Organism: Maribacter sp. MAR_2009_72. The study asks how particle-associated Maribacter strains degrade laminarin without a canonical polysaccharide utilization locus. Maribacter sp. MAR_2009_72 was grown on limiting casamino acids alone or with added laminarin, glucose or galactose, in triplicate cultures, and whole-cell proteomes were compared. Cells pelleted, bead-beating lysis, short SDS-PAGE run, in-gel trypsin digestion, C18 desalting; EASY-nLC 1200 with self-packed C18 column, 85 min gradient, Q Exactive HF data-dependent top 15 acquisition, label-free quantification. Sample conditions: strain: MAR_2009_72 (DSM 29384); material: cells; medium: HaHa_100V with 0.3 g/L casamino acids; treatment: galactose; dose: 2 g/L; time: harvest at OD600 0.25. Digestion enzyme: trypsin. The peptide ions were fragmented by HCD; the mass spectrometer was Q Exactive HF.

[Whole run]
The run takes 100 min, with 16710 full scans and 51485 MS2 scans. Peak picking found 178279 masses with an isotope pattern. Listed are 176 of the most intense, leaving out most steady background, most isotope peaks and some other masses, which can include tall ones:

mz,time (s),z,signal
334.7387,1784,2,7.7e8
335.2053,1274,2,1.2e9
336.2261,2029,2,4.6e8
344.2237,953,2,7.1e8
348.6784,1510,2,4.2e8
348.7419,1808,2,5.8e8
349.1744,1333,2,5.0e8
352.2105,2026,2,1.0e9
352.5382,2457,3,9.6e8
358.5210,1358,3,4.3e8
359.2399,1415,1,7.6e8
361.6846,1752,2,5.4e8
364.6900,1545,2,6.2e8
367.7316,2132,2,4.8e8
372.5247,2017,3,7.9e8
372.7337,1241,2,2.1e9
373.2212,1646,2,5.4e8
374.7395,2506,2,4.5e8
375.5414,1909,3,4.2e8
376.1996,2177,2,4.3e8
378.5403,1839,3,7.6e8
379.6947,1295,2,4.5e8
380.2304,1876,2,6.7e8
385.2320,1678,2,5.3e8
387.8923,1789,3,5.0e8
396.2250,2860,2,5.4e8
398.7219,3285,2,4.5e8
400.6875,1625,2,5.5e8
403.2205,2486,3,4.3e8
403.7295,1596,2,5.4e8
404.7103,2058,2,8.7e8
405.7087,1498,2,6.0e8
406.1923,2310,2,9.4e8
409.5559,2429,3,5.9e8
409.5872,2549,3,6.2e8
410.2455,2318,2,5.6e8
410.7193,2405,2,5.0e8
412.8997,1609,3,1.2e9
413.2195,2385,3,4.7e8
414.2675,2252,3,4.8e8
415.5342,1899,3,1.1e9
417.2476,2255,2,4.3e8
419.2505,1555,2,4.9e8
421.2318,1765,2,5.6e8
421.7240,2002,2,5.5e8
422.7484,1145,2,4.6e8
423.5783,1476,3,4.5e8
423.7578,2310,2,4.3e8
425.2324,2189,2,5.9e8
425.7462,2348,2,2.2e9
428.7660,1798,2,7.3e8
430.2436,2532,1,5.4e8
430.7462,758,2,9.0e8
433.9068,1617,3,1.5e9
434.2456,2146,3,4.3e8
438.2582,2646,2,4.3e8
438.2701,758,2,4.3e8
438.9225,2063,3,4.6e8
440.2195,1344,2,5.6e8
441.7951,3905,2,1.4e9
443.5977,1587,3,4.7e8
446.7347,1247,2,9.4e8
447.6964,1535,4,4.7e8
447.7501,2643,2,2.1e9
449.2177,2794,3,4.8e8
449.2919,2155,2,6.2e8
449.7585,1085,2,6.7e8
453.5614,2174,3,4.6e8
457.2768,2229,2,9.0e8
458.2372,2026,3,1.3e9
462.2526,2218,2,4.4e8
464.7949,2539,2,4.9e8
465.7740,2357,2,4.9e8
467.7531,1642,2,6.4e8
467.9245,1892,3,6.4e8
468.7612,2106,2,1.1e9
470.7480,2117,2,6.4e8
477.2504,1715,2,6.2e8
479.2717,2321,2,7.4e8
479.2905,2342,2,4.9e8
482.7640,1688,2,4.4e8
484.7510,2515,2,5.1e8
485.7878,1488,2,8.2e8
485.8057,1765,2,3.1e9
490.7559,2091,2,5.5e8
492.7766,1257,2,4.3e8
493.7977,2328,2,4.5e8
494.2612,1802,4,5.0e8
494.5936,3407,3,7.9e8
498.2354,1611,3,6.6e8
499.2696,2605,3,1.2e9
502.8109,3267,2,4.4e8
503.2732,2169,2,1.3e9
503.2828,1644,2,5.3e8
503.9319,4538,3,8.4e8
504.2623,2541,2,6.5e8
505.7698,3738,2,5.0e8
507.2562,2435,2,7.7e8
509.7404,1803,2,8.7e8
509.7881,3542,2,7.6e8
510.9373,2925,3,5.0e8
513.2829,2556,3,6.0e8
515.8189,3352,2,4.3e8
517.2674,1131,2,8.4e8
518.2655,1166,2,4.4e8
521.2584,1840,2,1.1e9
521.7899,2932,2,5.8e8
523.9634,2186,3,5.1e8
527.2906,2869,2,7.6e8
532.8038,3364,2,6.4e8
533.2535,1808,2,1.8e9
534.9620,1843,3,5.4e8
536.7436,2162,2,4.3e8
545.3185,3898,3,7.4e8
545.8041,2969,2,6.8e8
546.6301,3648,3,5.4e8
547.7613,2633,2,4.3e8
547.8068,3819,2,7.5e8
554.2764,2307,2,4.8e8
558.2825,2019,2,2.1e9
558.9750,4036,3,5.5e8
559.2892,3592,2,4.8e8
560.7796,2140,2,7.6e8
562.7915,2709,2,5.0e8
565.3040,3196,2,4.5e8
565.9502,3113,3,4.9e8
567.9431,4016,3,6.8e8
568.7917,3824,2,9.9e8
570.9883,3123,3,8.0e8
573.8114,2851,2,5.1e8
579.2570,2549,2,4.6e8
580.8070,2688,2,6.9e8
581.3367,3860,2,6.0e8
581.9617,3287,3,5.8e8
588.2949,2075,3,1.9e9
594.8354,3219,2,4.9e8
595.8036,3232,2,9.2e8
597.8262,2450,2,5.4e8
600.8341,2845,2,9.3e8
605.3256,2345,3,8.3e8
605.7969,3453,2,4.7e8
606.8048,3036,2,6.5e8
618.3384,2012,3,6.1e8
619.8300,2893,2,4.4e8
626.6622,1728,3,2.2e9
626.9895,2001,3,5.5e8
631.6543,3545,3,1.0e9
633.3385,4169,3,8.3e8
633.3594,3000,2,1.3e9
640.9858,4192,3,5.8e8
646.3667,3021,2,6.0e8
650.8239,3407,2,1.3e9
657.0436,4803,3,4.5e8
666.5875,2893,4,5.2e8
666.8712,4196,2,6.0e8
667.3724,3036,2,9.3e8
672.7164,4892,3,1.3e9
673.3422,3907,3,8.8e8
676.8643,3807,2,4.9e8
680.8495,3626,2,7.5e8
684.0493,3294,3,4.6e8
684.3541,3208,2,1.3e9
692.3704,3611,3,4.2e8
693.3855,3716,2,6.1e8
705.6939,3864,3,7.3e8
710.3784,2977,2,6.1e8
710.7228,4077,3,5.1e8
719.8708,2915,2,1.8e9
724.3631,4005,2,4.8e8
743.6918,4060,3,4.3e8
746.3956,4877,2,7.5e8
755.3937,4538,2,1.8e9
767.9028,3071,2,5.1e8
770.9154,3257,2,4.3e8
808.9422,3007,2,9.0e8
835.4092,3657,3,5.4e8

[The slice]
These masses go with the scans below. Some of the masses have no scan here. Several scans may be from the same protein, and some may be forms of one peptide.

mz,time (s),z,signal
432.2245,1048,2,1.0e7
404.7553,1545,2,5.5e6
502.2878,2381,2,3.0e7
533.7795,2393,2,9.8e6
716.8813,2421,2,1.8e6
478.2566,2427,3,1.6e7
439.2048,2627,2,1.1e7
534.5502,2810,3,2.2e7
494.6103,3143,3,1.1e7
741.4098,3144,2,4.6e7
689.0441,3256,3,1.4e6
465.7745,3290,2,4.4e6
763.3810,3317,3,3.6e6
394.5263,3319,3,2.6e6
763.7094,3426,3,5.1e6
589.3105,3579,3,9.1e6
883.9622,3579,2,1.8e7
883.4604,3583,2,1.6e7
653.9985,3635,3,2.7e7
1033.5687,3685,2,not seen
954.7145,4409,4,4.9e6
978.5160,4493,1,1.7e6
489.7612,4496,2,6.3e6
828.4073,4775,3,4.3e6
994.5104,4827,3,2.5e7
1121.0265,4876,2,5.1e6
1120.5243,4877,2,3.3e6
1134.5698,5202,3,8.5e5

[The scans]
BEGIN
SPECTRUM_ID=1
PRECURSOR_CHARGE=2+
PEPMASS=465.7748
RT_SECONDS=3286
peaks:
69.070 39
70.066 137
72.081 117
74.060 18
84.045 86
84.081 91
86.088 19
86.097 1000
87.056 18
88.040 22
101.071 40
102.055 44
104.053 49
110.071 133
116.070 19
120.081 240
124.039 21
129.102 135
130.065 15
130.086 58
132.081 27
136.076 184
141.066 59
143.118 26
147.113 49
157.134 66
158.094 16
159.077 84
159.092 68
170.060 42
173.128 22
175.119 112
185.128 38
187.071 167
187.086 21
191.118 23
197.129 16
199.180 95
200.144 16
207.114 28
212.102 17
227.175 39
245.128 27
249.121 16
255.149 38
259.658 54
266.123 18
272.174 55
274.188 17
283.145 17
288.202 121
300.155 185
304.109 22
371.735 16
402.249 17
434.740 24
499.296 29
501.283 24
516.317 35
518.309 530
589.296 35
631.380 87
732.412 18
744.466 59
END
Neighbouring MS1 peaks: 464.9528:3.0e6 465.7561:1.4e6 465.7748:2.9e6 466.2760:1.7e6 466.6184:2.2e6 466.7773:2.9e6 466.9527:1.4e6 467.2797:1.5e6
Candidates: {"GEIIPFVR": "70%", "anything else": "30%"}
Interpreted peaks: 70.066 imm P, 72.081 imm V, 84.045 imm E-H2O, 86.097 imm L/I, 102.055 imm E, 120.081 imm F, 158.094 y1-NH3, 159.077 a2, 175.119 y1, 187.071 b2, 199.180 II-CO internal, 227.175 II internal, 245.128 PF internal, 259.658 y4 2+, 274.188 y2, 300.155 b3, 501.283 y4-NH3, 518.309 y4

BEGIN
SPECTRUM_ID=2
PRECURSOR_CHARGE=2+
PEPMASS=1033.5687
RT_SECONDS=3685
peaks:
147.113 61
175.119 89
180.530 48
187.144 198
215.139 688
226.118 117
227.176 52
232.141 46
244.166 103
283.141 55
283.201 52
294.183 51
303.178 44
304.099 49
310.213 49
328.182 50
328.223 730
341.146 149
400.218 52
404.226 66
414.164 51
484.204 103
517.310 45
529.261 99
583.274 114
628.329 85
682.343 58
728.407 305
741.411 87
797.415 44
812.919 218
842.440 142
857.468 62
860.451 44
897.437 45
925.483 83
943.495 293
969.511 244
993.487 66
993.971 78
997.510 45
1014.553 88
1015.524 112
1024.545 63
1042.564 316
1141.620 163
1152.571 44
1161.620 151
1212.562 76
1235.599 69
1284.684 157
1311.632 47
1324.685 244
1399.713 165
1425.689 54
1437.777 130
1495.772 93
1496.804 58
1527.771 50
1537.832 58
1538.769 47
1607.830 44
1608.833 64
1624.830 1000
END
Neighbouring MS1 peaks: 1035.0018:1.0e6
Candidates: {"VN[Deamidated]GKEVIYFTGNSLGLQPK via the M+1 peak": "75%", "anything else": "25%"}
Interpreted peaks: 147.113 y1, 244.166 y2, 400.218 b4, 529.261 b5, 628.329 b6, 741.411 b7, 1014.553 y10, 1024.545 precursor-NH3 2+, 1161.620 y11, 1324.685 y12, 1437.777 y13

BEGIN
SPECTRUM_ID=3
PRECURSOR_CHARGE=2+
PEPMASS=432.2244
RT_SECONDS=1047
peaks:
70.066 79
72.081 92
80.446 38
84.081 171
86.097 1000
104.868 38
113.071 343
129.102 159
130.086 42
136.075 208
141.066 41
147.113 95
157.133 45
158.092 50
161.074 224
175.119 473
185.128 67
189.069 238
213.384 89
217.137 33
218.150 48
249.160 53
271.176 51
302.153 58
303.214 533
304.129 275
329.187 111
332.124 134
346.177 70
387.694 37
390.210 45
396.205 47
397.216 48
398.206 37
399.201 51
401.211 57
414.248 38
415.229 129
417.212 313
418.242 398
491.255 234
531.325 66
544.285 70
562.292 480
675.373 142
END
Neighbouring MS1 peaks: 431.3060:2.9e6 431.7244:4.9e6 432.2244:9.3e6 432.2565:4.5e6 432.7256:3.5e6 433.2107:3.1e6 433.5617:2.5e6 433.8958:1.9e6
Candidates: {"GMIATQSR": "99%"}
Interpreted peaks: 86.097 imm L/I, 157.133 IA-CO internal, 158.092 y1-NH3, 161.074 a2, 175.119 y1, 185.128 IA internal, 189.069 b2, 302.153 b3, 329.187 y6-H2O 2+, 390.210 y3, 491.255 y4, 544.285 y5-H2O, 562.292 y5, 675.373 y6

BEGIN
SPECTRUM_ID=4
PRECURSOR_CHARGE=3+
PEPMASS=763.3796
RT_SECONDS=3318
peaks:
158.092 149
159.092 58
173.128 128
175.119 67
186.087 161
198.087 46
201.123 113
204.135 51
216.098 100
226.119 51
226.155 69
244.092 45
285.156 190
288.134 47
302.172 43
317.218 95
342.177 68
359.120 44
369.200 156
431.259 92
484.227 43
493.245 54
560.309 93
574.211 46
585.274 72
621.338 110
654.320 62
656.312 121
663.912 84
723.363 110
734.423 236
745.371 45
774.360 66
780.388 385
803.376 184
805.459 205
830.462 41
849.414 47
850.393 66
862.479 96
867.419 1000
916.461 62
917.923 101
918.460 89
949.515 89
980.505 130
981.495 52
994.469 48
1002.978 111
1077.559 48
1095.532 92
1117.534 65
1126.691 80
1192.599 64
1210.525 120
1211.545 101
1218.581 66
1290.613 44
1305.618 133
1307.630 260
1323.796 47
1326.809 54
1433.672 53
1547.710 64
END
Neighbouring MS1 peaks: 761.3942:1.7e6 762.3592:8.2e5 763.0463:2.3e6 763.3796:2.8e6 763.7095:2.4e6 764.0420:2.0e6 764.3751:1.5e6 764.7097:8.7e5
Candidates: {"KPTFFIAGSQDDISGYENGIK via the M+1 peak": "99%"}
Interpreted peaks: 173.128 IS-CO internal, 198.087 SQ-H2O internal, 201.123 IS internal, 216.098 SQ internal, 226.155 b2, 244.092 QD internal, 285.156 NGI internal, 302.172 b5-H2O 2+, 317.218 y3, 359.120 QDD internal, 431.259 y4, 493.245 PTFF internal, 560.309 y5, 621.338 b5, 654.320 b12 2+, 723.363 y6, 734.423 b6, 745.371 b14-H2O 2+, 780.388 y7, 805.459 b7, 849.414 y8-H2O, 850.393 y8-NH3, 862.479 b8, 867.419 y8, 949.515 b9, 980.505 y9, 1095.532 y10, 1192.599 b11, 1307.630 b12

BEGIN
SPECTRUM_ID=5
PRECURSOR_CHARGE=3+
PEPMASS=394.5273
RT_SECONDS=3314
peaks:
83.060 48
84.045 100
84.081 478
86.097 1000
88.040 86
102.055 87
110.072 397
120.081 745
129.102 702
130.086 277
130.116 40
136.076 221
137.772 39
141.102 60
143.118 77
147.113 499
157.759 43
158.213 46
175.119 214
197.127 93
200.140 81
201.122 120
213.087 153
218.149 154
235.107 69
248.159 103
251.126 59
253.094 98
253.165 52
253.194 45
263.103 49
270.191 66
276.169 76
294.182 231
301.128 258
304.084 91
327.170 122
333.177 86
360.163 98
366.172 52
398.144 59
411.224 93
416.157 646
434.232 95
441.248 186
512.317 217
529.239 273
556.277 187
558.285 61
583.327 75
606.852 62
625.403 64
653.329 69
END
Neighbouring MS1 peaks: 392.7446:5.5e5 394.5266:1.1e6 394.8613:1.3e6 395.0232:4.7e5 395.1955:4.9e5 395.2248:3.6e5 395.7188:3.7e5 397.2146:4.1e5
Candidates: {"YHDLPDFFK": "99%"}
Interpreted peaks: 84.081 imm K-NH3, 86.097 imm L/I, 88.040 imm D, 110.072 imm H, 120.081 imm F, 129.102 y1-H2O, 130.086 y1-NH3, 136.076 imm Y, 147.113 y1, 213.087 PD internal, 235.107 DF-CO internal, 253.094 HD internal, 263.103 DF internal, 276.169 y2-H2O, 294.182 y2, 301.128 b2, 327.170 y5 2+, 398.144 b3-H2O, 416.157 b3, 441.248 y3, 529.239 b4, 556.277 y4, 653.329 y5

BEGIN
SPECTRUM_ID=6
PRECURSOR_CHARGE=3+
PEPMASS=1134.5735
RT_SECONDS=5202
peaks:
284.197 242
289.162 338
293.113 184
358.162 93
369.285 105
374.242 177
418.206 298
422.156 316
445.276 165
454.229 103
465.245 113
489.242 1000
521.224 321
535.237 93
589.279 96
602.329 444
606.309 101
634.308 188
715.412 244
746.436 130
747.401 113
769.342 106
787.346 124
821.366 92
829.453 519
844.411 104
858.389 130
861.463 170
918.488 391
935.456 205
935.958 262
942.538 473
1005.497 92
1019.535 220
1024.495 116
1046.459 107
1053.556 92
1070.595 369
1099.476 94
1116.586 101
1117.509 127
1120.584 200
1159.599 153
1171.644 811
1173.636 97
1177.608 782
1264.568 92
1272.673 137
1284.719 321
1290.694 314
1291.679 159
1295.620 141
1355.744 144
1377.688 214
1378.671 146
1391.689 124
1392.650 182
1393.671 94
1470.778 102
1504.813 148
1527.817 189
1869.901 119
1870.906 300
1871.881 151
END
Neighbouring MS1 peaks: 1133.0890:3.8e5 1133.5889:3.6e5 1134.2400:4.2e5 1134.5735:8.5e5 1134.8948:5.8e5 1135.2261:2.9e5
Candidates: {"YEEVILNYAEALFETSGDALTQLNLIAENR via the M+2 peak": "99%"}
Interpreted peaks: 289.162 y2, 293.113 b2, 358.162 EEV internal, 418.206 y3, 422.156 b3, 489.242 y4, 521.224 b4, 602.329 y5, 606.309 a5, 634.308 b5, 715.412 y6, 747.401 b6, 829.453 y7, 844.411 b7-NH3, 942.538 y8, 1024.495 b8, 1053.556 y9-NH3, 1070.595 y9, 1171.644 y10, 1284.719 y11, 1295.620 b11, 1391.689 b12-NH3, 1470.778 y13, 1527.817 y14

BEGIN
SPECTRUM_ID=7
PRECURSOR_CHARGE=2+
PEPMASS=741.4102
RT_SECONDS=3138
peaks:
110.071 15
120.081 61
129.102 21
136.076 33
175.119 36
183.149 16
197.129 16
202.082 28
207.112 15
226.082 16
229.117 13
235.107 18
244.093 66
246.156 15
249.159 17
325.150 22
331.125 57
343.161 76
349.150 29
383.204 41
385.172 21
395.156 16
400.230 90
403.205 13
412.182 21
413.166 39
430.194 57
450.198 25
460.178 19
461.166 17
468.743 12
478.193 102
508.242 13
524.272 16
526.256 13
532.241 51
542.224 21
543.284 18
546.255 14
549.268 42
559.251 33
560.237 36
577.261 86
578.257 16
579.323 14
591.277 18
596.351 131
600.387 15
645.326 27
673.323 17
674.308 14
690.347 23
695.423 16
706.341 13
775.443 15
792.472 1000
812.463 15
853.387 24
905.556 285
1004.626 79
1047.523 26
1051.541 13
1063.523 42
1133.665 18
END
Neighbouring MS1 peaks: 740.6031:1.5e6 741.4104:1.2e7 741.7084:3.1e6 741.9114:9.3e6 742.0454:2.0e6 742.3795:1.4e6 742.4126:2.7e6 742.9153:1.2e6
Candidates: {"FSNEVIPVPVPQR": "99%"}
Interpreted peaks: 120.081 imm F, 175.119 y1, 197.129 PV internal, 202.082 SN internal, 207.112 a2, 226.082 NE-H2O internal, 229.117 EV internal, 235.107 b2, 244.093 NE internal, 325.150 NEV-H2O internal, 331.125 SNE internal, 343.161 NEV internal, 349.150 b3, 383.204 y3-NH3, 400.230 y3, 430.194 SNEV internal, 450.198 a4, 460.178 b4-H2O, 461.166 b4-NH3, 478.193 b4, 549.268 a5, 559.251 b5-H2O, 560.237 b5-NH3, 577.261 b5, 579.323 y5-NH3, 596.351 y5, 673.323 b6-NH3, 690.347 b6, 695.423 y6, 775.443 y7-NH3, 792.472 y7, 905.556 y8, 1004.626 y9, 1133.665 y10

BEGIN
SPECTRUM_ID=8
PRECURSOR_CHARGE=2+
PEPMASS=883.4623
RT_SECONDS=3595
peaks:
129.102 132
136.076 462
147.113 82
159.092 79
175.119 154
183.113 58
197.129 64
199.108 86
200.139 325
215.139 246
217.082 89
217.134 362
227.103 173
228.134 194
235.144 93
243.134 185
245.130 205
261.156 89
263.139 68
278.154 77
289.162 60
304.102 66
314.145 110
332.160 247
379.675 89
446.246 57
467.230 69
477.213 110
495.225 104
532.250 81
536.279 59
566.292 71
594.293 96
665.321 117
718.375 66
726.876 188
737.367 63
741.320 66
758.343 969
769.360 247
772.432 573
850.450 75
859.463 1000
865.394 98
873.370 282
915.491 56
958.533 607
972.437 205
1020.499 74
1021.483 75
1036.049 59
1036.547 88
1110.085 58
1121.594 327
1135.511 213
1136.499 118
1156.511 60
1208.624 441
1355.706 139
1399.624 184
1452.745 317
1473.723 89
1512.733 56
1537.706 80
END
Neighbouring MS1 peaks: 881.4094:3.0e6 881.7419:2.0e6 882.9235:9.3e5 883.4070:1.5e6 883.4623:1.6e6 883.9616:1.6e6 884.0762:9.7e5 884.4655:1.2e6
Candidates: {"EIAPFSYVSPTGQITR": "99%"}
Interpreted peaks: 136.076 imm Y, 175.119 y1, 199.108 PT internal, 215.139 a2, 217.134 PF-CO internal, 235.144 YV-CO internal, 243.134 b2, 245.130 PF internal, 263.139 YV internal, 332.160 PFS internal, 495.225 PFSY internal, 594.293 PFSYV internal, 726.876 y13 2+, 772.432 y7, 859.463 y8, 958.533 y9, 1121.594 y10, 1208.624 y11, 1355.706 y12, 1452.745 y13, 1473.723 b14-NH3

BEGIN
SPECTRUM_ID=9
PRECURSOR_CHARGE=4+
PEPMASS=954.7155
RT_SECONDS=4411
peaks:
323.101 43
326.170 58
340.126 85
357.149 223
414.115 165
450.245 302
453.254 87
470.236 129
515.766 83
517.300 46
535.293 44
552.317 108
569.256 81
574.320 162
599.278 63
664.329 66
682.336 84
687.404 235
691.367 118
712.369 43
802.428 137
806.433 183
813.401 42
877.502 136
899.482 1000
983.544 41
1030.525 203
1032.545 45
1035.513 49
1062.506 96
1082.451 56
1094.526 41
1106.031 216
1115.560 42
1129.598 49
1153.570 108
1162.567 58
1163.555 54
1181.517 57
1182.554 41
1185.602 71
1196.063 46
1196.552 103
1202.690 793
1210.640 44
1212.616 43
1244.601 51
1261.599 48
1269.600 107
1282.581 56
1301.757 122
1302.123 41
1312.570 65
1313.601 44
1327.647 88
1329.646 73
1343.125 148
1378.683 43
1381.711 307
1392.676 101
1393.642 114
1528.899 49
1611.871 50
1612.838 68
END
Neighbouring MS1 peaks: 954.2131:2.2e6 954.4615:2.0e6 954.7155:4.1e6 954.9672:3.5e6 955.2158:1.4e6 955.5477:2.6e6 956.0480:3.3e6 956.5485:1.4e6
Candidates: {"NNQIELTDKGVDYISGEQDRDFFVMPDIGGEIAK via the M+2 peak": "99%"}
Interpreted peaks: 326.170 PDI internal, 340.126 b3-NH3, 357.149 b3, 450.245 y9 2+, 470.236 b4, 515.766 y10 2+, 517.300 y5, 569.256 PDIGGE internal, 574.320 y6, 599.278 b5, 664.329 b12 2+, 687.404 y7, 712.369 b6, 802.428 y8, 813.401 b7, 899.482 y9, 1030.525 y10, 1062.506 y19 2+, 1106.031 y20 2+, 1129.598 y11, 1153.570 y21-H2O 2+, 1162.567 y21 2+, 1196.063 b21 2+, 1212.616 b11, 1269.600 b22 2+, 1327.647 b12, 1343.125 b23 2+, 1392.676 b24 2+

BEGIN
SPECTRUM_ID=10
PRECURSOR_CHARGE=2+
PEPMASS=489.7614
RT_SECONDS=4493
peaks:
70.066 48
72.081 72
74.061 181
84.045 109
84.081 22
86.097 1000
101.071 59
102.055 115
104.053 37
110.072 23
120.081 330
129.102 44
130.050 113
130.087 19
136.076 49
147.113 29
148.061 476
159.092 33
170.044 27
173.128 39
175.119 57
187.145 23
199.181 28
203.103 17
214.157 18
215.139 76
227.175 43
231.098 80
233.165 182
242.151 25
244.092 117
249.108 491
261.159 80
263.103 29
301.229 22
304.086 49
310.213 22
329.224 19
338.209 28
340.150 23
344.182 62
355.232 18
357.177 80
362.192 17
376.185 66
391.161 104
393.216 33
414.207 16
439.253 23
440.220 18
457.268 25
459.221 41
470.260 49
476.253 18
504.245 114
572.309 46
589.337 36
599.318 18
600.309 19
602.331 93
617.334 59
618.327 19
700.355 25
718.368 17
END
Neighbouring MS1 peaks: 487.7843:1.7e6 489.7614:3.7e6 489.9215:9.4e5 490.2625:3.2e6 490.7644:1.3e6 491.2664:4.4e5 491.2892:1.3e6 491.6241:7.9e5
Candidates: {"LFDQLLTE": "99%"}
Interpreted peaks: 74.061 imm T, 84.045 imm E-H2O, 86.097 imm L/I, 101.071 imm Q, 102.055 imm E, 120.081 imm F, 130.050 y1-H2O, 148.061 y1, 187.145 LT-CO internal, 199.181 LL-CO internal, 214.157 QL-CO internal, 215.139 LT internal, 227.175 LL internal, 231.098 y2-H2O, 233.165 a2, 242.151 QL internal, 244.092 DQ internal, 249.108 y2, 261.159 b2, 263.103 FD internal, 344.182 y3-H2O, 355.232 QLL internal, 357.177 DQL internal, 362.192 y3, 376.185 b3, 391.161 FDQ internal, 457.268 y4-H2O, 470.260 DQLL internal, 476.253 a4, 504.245 b4, 589.337 a5, 599.318 b5-H2O, 600.309 b5-NH3, 617.334 b5, 700.355 y6-H2O, 718.368 y6

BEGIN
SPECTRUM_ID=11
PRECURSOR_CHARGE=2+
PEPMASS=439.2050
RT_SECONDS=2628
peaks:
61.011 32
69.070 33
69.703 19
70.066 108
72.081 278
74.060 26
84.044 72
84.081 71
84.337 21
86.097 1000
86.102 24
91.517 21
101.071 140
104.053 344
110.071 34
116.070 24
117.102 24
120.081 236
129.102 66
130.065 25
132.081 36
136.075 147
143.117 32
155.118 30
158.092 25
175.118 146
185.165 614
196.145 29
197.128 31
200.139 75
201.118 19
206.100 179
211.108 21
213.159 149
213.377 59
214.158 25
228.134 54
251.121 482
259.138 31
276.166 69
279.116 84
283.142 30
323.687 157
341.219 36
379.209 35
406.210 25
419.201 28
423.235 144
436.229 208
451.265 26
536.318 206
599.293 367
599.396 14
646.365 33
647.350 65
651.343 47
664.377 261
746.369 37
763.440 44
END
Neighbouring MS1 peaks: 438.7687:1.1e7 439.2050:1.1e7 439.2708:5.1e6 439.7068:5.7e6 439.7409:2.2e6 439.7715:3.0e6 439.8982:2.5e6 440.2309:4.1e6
Candidates: {"MFYGGFR": "99%"}
Interpreted peaks: 104.053 imm M, 120.081 imm F, 136.075 imm Y, 158.092 y1-NH3, 175.118 y1, 251.121 a2, 279.116 b2, 379.209 y3, 419.201 y4-NH3, 436.229 y4, 599.293 y5, 746.369 y6
Probable second peptide in the scan: IVQLFTR (2+, m/z 438.77): 213.159 b2, 276.166 y2, 341.219 b3, 423.235 y3, 536.318 y4, 664.377 y5, 763.440 y6

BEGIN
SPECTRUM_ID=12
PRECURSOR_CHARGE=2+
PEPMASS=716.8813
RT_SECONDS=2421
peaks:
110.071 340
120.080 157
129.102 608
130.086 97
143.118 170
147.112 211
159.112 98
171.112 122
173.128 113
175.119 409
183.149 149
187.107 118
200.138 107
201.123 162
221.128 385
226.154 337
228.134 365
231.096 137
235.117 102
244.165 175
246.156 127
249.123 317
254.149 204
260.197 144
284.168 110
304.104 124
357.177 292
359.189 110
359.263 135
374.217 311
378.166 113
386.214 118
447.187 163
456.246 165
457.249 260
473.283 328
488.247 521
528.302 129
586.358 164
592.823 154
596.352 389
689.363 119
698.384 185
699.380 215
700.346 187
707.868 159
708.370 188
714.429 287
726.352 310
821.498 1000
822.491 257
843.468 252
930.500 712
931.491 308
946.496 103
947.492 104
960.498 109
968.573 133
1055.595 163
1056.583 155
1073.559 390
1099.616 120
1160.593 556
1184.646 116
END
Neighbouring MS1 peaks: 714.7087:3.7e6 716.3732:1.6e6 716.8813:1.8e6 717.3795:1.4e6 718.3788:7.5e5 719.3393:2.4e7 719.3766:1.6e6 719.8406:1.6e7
Candidates: {"TFESFPKPLPNR": "99%"}
Interpreted peaks: 120.080 imm F, 175.119 y1, 221.128 a2, 249.123 b2, 378.166 b3, 386.214 y3, 447.187 b4-H2O, 528.302 y9 2+, 592.823 y10 2+, 596.352 y5, 708.370 precursor-NH3 2+, 821.498 y7, 968.573 y8, 1055.595 y9, 1184.646 y10

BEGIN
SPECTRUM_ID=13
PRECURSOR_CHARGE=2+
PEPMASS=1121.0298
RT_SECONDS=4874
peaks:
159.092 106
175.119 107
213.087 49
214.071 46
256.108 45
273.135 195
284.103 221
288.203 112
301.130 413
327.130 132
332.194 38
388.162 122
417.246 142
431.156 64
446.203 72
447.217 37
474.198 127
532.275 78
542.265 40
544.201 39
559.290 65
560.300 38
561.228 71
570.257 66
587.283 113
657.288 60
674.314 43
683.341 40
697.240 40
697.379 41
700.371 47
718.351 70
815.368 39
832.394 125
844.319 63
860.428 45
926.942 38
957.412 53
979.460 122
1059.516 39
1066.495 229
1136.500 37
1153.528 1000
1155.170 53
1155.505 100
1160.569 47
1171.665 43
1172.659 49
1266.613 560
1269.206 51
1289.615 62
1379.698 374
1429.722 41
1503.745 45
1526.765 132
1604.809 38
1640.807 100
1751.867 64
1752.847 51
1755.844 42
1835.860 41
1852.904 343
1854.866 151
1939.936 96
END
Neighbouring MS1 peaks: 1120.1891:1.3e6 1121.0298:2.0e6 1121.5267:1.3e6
Candidates: {"NWSPDNFLISSFNWDELR via the M+1 peak": "99%"}
Interpreted peaks: 159.092 imm W, 175.119 y1, 213.087 PD internal, 273.135 a2, 284.103 b2-NH3, 288.203 y2, 301.130 b2, 327.130 PDN internal, 388.162 b3, 417.246 y3, 431.156 WDE internal, 474.198 PDNF internal, 532.275 y4, 587.283 PDNFL internal, 700.371 PDNFLI internal, 718.351 y5, 815.368 y6-NH3, 832.394 y6, 844.319 b7-NH3, 926.942 y15 2+, 957.412 b8-NH3, 979.460 y7, 1066.495 y8, 1136.500 y9-NH3, 1153.528 y9, 1266.613 y10, 1379.698 y11, 1526.765 y12, 1640.807 y13, 1755.844 y14, 1835.860 y15-NH3, 1852.904 y15, 1939.936 y16

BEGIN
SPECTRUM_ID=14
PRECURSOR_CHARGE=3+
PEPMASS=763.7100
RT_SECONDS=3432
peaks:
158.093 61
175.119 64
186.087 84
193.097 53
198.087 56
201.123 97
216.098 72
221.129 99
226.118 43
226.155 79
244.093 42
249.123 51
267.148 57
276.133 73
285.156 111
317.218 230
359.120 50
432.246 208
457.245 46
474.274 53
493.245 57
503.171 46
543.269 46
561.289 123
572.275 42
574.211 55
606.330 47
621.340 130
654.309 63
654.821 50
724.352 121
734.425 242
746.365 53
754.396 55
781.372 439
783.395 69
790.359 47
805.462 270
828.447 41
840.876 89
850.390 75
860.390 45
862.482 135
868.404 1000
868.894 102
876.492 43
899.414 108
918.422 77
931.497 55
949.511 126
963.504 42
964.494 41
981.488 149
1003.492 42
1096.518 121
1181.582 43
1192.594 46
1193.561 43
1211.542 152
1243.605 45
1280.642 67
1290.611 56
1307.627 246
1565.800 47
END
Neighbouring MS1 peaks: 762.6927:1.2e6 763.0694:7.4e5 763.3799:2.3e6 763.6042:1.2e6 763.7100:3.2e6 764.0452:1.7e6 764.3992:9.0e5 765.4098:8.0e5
Candidates: {"KPTFFIAGSQDDISGYEN[Deamidated]GIK via the M+1 peak": "90%"}
Interpreted peaks: 198.087 SQ-H2O internal, 201.123 IS internal, 216.098 SQ internal, 221.129 TF-CO internal, 226.155 b2, 244.093 QD internal, 249.123 TF internal, 317.218 y3, 359.120 QDD internal, 432.246 y4, 457.245 b4-NH3, 474.274 b4, 493.245 PTFF internal, 561.289 y5, 606.330 PTFFI internal, 621.340 b5, 724.352 y6, 734.425 b6, 781.372 y7, 805.462 b7, 850.390 y8-H2O, 862.482 b8, 868.404 y8, 899.414 y17-NH3 2+, 931.497 b9-H2O, 949.511 b9, 981.488 y9, 1096.518 y10, 1192.594 b11, 1211.542 y11, 1290.611 b12-NH3, 1307.627 b12

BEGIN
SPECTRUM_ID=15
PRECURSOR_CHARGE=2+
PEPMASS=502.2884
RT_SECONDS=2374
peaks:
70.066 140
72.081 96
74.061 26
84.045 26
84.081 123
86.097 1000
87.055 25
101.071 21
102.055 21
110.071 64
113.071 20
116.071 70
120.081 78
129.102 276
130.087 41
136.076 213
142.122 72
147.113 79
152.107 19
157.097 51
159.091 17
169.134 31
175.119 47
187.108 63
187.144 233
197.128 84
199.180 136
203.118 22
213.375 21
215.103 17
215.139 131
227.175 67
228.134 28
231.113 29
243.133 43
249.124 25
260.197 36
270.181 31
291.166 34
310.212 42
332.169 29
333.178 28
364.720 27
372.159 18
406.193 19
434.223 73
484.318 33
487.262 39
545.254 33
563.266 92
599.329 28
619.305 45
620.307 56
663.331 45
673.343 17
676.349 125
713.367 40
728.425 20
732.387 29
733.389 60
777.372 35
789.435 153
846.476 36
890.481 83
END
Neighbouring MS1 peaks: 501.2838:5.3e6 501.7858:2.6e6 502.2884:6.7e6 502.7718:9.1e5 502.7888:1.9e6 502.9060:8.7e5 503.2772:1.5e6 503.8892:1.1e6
Candidates: {"ITLLETGEK": "99%"}
Interpreted peaks: 74.061 imm T, 84.045 imm E-H2O, 84.081 imm K-NH3, 86.097 imm L/I, 102.055 imm E, 129.102 y1-H2O, 130.087 y1-NH3, 147.113 y1, 187.144 a2, 197.128 b2-H2O, 199.180 LL-CO internal, 215.139 b2, 227.175 LL internal, 243.133 LE internal, 310.212 b3-H2O, 333.178 y3, 434.223 y4, 545.254 y5-H2O, 563.266 y5, 676.349 y6, 728.425 b7, 789.435 y7, 890.481 y8

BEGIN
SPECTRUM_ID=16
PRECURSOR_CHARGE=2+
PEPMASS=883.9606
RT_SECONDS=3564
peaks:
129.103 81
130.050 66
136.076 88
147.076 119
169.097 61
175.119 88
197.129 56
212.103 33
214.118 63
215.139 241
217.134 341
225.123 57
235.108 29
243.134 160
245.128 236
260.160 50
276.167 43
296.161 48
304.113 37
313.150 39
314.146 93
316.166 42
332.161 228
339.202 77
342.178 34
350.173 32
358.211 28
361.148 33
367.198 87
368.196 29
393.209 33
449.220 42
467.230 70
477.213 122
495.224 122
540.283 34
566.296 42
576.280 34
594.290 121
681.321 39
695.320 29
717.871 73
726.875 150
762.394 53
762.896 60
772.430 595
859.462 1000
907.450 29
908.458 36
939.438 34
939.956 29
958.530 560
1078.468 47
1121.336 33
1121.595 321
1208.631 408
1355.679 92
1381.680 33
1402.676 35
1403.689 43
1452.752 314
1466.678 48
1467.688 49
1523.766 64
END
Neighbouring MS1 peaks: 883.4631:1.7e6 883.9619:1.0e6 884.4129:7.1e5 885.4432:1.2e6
Candidates: {"EIAPFSYVSPTGQITR via the M+1 peak": "99%"}
Interpreted peaks: 136.076 imm Y, 169.097 AP internal, 175.119 y1, 215.139 a2, 217.134 PF-CO internal, 225.123 b2-H2O, 235.108 FS internal, 243.134 b2, 245.128 PF internal, 276.167 y2, 296.161 b3-H2O, 316.166 APF internal, 332.161 PFS internal, 350.173 SYV internal, 393.209 b4-H2O, 495.224 PFSY internal, 540.283 b5-H2O, 594.290 PFSYV internal, 681.321 PFSYVS internal, 717.871 y13-H2O 2+, 726.875 y13 2+, 762.394 y14 2+, 762.896 y14 2+ isotope, 772.430 y7, 859.462 y8, 907.450 b8, 908.458 b8 isotope, 958.530 y9, 1121.595 y10, 1208.631 y11, 1355.679 y12, 1452.752 y13, 1523.766 y14

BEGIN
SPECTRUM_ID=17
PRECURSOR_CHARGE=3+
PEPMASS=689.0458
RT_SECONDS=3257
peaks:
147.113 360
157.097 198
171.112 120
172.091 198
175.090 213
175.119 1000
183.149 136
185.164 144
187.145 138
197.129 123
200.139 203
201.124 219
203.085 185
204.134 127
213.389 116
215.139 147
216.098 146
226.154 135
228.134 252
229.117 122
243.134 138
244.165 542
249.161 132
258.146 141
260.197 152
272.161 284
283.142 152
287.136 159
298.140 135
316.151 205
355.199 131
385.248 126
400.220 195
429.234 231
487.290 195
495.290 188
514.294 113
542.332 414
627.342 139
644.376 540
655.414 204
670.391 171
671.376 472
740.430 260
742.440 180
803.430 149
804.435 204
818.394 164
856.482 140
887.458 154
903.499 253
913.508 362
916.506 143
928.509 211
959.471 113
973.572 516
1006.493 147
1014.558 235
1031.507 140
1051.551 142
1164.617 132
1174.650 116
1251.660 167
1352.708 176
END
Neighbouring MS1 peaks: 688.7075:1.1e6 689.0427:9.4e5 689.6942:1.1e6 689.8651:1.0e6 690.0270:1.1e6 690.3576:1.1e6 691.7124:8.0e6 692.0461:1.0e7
Candidates: {"VNGKEVIYFTGNSLGLQPK via the M+1 peak": "98%"}
Interpreted peaks: 147.113 y1, 226.154 y2-H2O, 244.165 y2, 258.146 SLG internal, 355.199 y3-NH3, 542.332 y5, 627.342 b6, 655.414 y6, 740.430 b7, 742.440 y7, 856.482 y8, 903.499 b8, 913.508 y9, 1014.558 y10

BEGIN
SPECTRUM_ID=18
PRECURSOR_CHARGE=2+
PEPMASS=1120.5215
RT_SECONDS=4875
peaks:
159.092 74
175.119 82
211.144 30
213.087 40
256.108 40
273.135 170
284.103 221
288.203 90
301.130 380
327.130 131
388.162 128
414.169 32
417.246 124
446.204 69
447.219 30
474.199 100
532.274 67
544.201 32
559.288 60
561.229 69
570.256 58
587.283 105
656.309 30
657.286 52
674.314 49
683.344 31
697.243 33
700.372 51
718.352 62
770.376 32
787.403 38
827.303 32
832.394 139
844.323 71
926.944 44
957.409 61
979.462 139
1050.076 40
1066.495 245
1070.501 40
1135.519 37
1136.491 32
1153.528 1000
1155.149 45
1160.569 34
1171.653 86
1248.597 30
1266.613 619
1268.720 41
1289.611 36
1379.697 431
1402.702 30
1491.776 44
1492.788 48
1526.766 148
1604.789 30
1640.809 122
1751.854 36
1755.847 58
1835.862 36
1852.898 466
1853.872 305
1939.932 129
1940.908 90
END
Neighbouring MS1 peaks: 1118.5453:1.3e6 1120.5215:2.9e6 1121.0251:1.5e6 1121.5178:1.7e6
Candidates: {"NWSPDNFLISSFNWDELR": "99%"}
Interpreted peaks: 159.092 imm W, 175.119 y1, 213.087 PD internal, 273.135 a2, 284.103 b2-NH3, 288.203 y2, 301.130 b2, 327.130 PDN internal, 388.162 b3, 417.246 y3, 474.199 PDNF internal, 532.274 y4, 587.283 PDNFL internal, 700.372 PDNFLI internal, 718.352 y5, 832.394 y6, 844.323 b7-NH3, 926.944 y15 2+, 957.409 b8-NH3, 979.462 y7, 1066.495 y8, 1070.501 b9-NH3, 1135.519 y9-H2O, 1153.528 y9, 1248.597 y10-H2O, 1266.613 y10, 1379.697 y11, 1526.766 y12, 1640.809 y13, 1755.847 y14, 1835.862 y15-NH3, 1852.898 y15, 1939.932 y16

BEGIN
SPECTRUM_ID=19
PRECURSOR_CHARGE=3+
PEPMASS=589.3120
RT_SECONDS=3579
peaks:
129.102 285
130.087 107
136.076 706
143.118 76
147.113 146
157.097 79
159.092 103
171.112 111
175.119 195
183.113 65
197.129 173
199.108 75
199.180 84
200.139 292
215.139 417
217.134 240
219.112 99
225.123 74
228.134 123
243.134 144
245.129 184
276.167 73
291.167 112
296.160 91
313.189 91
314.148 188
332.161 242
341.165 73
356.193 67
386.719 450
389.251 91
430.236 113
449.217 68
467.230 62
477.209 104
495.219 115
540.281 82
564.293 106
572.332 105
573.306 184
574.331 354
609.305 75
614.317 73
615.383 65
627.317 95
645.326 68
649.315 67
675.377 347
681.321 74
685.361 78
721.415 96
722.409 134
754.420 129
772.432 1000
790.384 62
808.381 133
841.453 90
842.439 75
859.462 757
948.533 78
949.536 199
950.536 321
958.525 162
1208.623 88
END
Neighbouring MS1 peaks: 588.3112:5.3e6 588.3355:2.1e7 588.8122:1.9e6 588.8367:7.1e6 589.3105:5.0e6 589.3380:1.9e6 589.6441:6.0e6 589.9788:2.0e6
Same neutral mass as scan 8, in a different charge state and at about the same time. Recurring here: that scan's b2, y1, y7, y8, y9 and y11.
Candidates: {"EIAPFSYVSPTGQITR": "90%"}
Interpreted peaks: 136.076 imm Y, 171.112 PT-CO internal, 175.119 y1, 199.108 PT internal, 215.139 a2, 217.134 PF-CO internal, 225.123 b2-H2O, 243.134 b2, 245.129 PF internal, 276.167 y2, 296.160 b3-H2O, 314.148 PFS-H2O internal, 332.161 PFS internal, 386.719 y7 2+, 389.251 y3, 430.236 y8 2+, 540.281 b5-H2O, 574.331 y5, 627.317 b6-H2O, 645.326 b6, 675.377 y6, 681.321 PFSYVS internal, 754.420 y7-H2O, 772.432 y7, 790.384 b7-H2O, 808.381 b7, 841.453 y8-H2O, 842.439 y8-NH3, 859.462 y8, 958.525 y9, 1208.623 y11

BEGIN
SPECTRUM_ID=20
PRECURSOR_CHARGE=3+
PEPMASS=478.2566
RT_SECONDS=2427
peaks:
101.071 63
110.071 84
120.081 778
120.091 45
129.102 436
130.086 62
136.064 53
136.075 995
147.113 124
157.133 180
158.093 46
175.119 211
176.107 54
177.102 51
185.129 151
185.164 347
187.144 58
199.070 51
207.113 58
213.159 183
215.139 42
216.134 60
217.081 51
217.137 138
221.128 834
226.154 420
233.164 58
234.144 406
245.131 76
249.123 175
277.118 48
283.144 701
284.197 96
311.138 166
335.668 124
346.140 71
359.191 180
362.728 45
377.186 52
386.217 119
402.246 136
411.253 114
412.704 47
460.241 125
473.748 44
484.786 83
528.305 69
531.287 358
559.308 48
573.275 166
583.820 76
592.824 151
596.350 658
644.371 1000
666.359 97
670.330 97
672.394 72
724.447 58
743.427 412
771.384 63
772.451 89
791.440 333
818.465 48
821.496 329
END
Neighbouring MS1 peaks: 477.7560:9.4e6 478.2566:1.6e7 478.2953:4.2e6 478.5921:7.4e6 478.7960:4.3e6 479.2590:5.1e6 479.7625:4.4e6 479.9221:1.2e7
The same neutral mass as scan 12, at another charge and at about the same time. Shared peaks include scan 12's b2, y1, y3, y5, y7, y9 2+ and y10 2+.
Candidates: {"TFESFPKPLPNR": "99%"}
Interpreted peaks: 120.081 imm F, 158.093 y1-NH3, 175.119 y1, 221.128 a2, 249.123 b2, 362.728 y6 2+, 386.217 y3, 411.253 y7 2+, 484.786 y8 2+, 528.305 y9 2+, 583.820 y10-H2O 2+, 592.824 y10 2+, 596.350 y5, 666.359 y11 2+, 724.447 y6, 821.496 y7

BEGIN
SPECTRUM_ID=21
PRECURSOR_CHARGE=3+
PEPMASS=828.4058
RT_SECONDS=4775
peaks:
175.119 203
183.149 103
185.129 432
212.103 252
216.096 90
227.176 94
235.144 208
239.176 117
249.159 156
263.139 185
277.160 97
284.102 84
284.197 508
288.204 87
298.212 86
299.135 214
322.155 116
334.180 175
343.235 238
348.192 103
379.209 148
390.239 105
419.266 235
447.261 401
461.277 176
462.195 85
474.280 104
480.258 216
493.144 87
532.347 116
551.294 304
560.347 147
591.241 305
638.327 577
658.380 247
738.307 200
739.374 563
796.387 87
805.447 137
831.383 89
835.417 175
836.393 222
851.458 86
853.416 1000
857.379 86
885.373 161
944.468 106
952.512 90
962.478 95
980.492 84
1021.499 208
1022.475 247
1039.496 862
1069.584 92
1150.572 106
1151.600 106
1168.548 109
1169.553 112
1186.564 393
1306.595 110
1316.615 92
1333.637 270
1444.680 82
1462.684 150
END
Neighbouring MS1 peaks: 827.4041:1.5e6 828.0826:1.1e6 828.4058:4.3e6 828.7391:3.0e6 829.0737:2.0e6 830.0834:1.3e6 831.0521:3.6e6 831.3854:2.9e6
Candidates: {"LAVYIPNSYEFFWNTSATGFR": "99%"}
Interpreted peaks: 175.119 y1, 185.129 b2, 212.103 PN internal, 216.096 NT internal, 235.144 VY-CO internal, 263.139 VY internal, 284.197 b3, 299.135 PNS internal, 379.209 y3, 419.266 a4, 447.261 b4, 462.195 PNSY internal, 480.258 y4, 532.347 a5, 551.294 y5, 560.347 b5, 591.241 PNSYE internal, 638.327 y6, 738.307 PNSYEF internal, 739.374 y7, 836.393 y8-NH3, 853.416 y8, 1022.475 y9-NH3, 1039.496 y9, 1150.572 b10, 1168.548 y10-H2O, 1169.553 y10-H2O isotope, 1186.564 y10, 1316.615 y11-NH3, 1333.637 y11, 1462.684 y12

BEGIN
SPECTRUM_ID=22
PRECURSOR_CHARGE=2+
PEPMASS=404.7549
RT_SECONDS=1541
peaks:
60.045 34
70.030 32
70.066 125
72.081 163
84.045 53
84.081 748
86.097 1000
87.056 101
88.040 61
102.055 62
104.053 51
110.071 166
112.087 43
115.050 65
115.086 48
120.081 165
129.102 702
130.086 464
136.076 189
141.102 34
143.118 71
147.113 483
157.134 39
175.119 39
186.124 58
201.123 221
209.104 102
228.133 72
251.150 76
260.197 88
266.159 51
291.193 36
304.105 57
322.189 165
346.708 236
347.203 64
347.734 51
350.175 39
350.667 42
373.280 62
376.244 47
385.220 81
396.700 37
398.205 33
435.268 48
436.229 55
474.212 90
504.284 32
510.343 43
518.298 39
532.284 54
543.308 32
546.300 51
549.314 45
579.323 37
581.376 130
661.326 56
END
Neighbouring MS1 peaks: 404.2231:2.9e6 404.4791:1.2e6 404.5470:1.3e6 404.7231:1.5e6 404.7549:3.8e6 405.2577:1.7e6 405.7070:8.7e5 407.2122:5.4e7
Candidates: {"GGIAHLLK": "99%"}
Interpreted peaks: 84.081 imm K-NH3, 86.097 imm L/I, 87.056 a2, 110.071 imm H, 115.050 b2, 129.102 y1-H2O, 130.086 y1-NH3, 147.113 y1, 209.104 AH internal, 228.133 b3, 251.150 HL internal, 260.197 y2, 266.159 b6-H2O 2+, 291.193 y5 2+, 322.189 IAH internal, 347.734 y6 2+, 373.280 y3, 376.244 y7 2+, 435.268 IAHL internal, 436.229 b5, 510.343 y4, 549.314 b6, 581.376 y5

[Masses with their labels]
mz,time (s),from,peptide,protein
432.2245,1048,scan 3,GMIATQSR,MetA-pathway of phenol degradation (A0ABY0UHE0)
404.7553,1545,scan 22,GGIAHLLK,MetA-pathway of phenol degradation (A0ABY0UHE0)
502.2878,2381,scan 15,ITLLETGEK,-
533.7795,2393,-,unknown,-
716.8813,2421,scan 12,TFESFPKPLPNR,Dihydrofolate reductase (A0ABY0TZY8)
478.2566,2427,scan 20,TFESFPKPLPNR,Dihydrofolate reductase (A0ABY0TZY8)
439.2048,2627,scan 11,MFYGGFR,-
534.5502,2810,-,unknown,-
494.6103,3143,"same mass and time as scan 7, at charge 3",FSNEVIPVPVPQR,-
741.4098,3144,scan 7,FSNEVIPVPVPQR,-
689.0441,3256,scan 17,VNGKEVIYFTGNSLGLQPK via the M+1 peak,-
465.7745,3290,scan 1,GEIIPFVR (uncertain),-
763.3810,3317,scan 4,KPTFFIAGSQDDISGYENGIK via the M+1 peak,-
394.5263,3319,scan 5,YHDLPDFFK,-
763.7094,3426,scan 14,KPTFFIAGSQDDISGYEN[Deamidated]GIK via the M+1 peak,-
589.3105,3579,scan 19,EIAPFSYVSPTGQITR,-
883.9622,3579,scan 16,EIAPFSYVSPTGQITR via the M+1 peak,-
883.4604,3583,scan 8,EIAPFSYVSPTGQITR,-
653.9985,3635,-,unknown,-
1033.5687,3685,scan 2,VN[Deamidated]GKEVIYFTGNSLGLQPK via the M+1 peak (uncertain),-
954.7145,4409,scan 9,NNQIELTDKGVDYISGEQDRDFFVMPDIGGEIAK via the M+2 peak,-
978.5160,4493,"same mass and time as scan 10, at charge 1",LFDQLLTE,-
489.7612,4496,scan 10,LFDQLLTE,-
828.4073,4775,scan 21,LAVYIPNSYEFFWNTSATGFR,-
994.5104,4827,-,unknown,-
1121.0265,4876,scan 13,NWSPDNFLISSFNWDELR via the M+1 peak,-
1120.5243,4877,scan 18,NWSPDNFLISSFNWDELR,-
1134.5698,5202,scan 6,YEEVILNYAEALFETSGDALTQLNLIAENR via the M+2 peak,-

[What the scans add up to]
- Scans 3 and 22: 2 peptides of MetA-pathway of phenol degradation (SAMN05192545_1862, A0ABY0UHE0, Maribacter dokdonensis). These scans cover residues 186-193 and 252-259 of its 361 residues.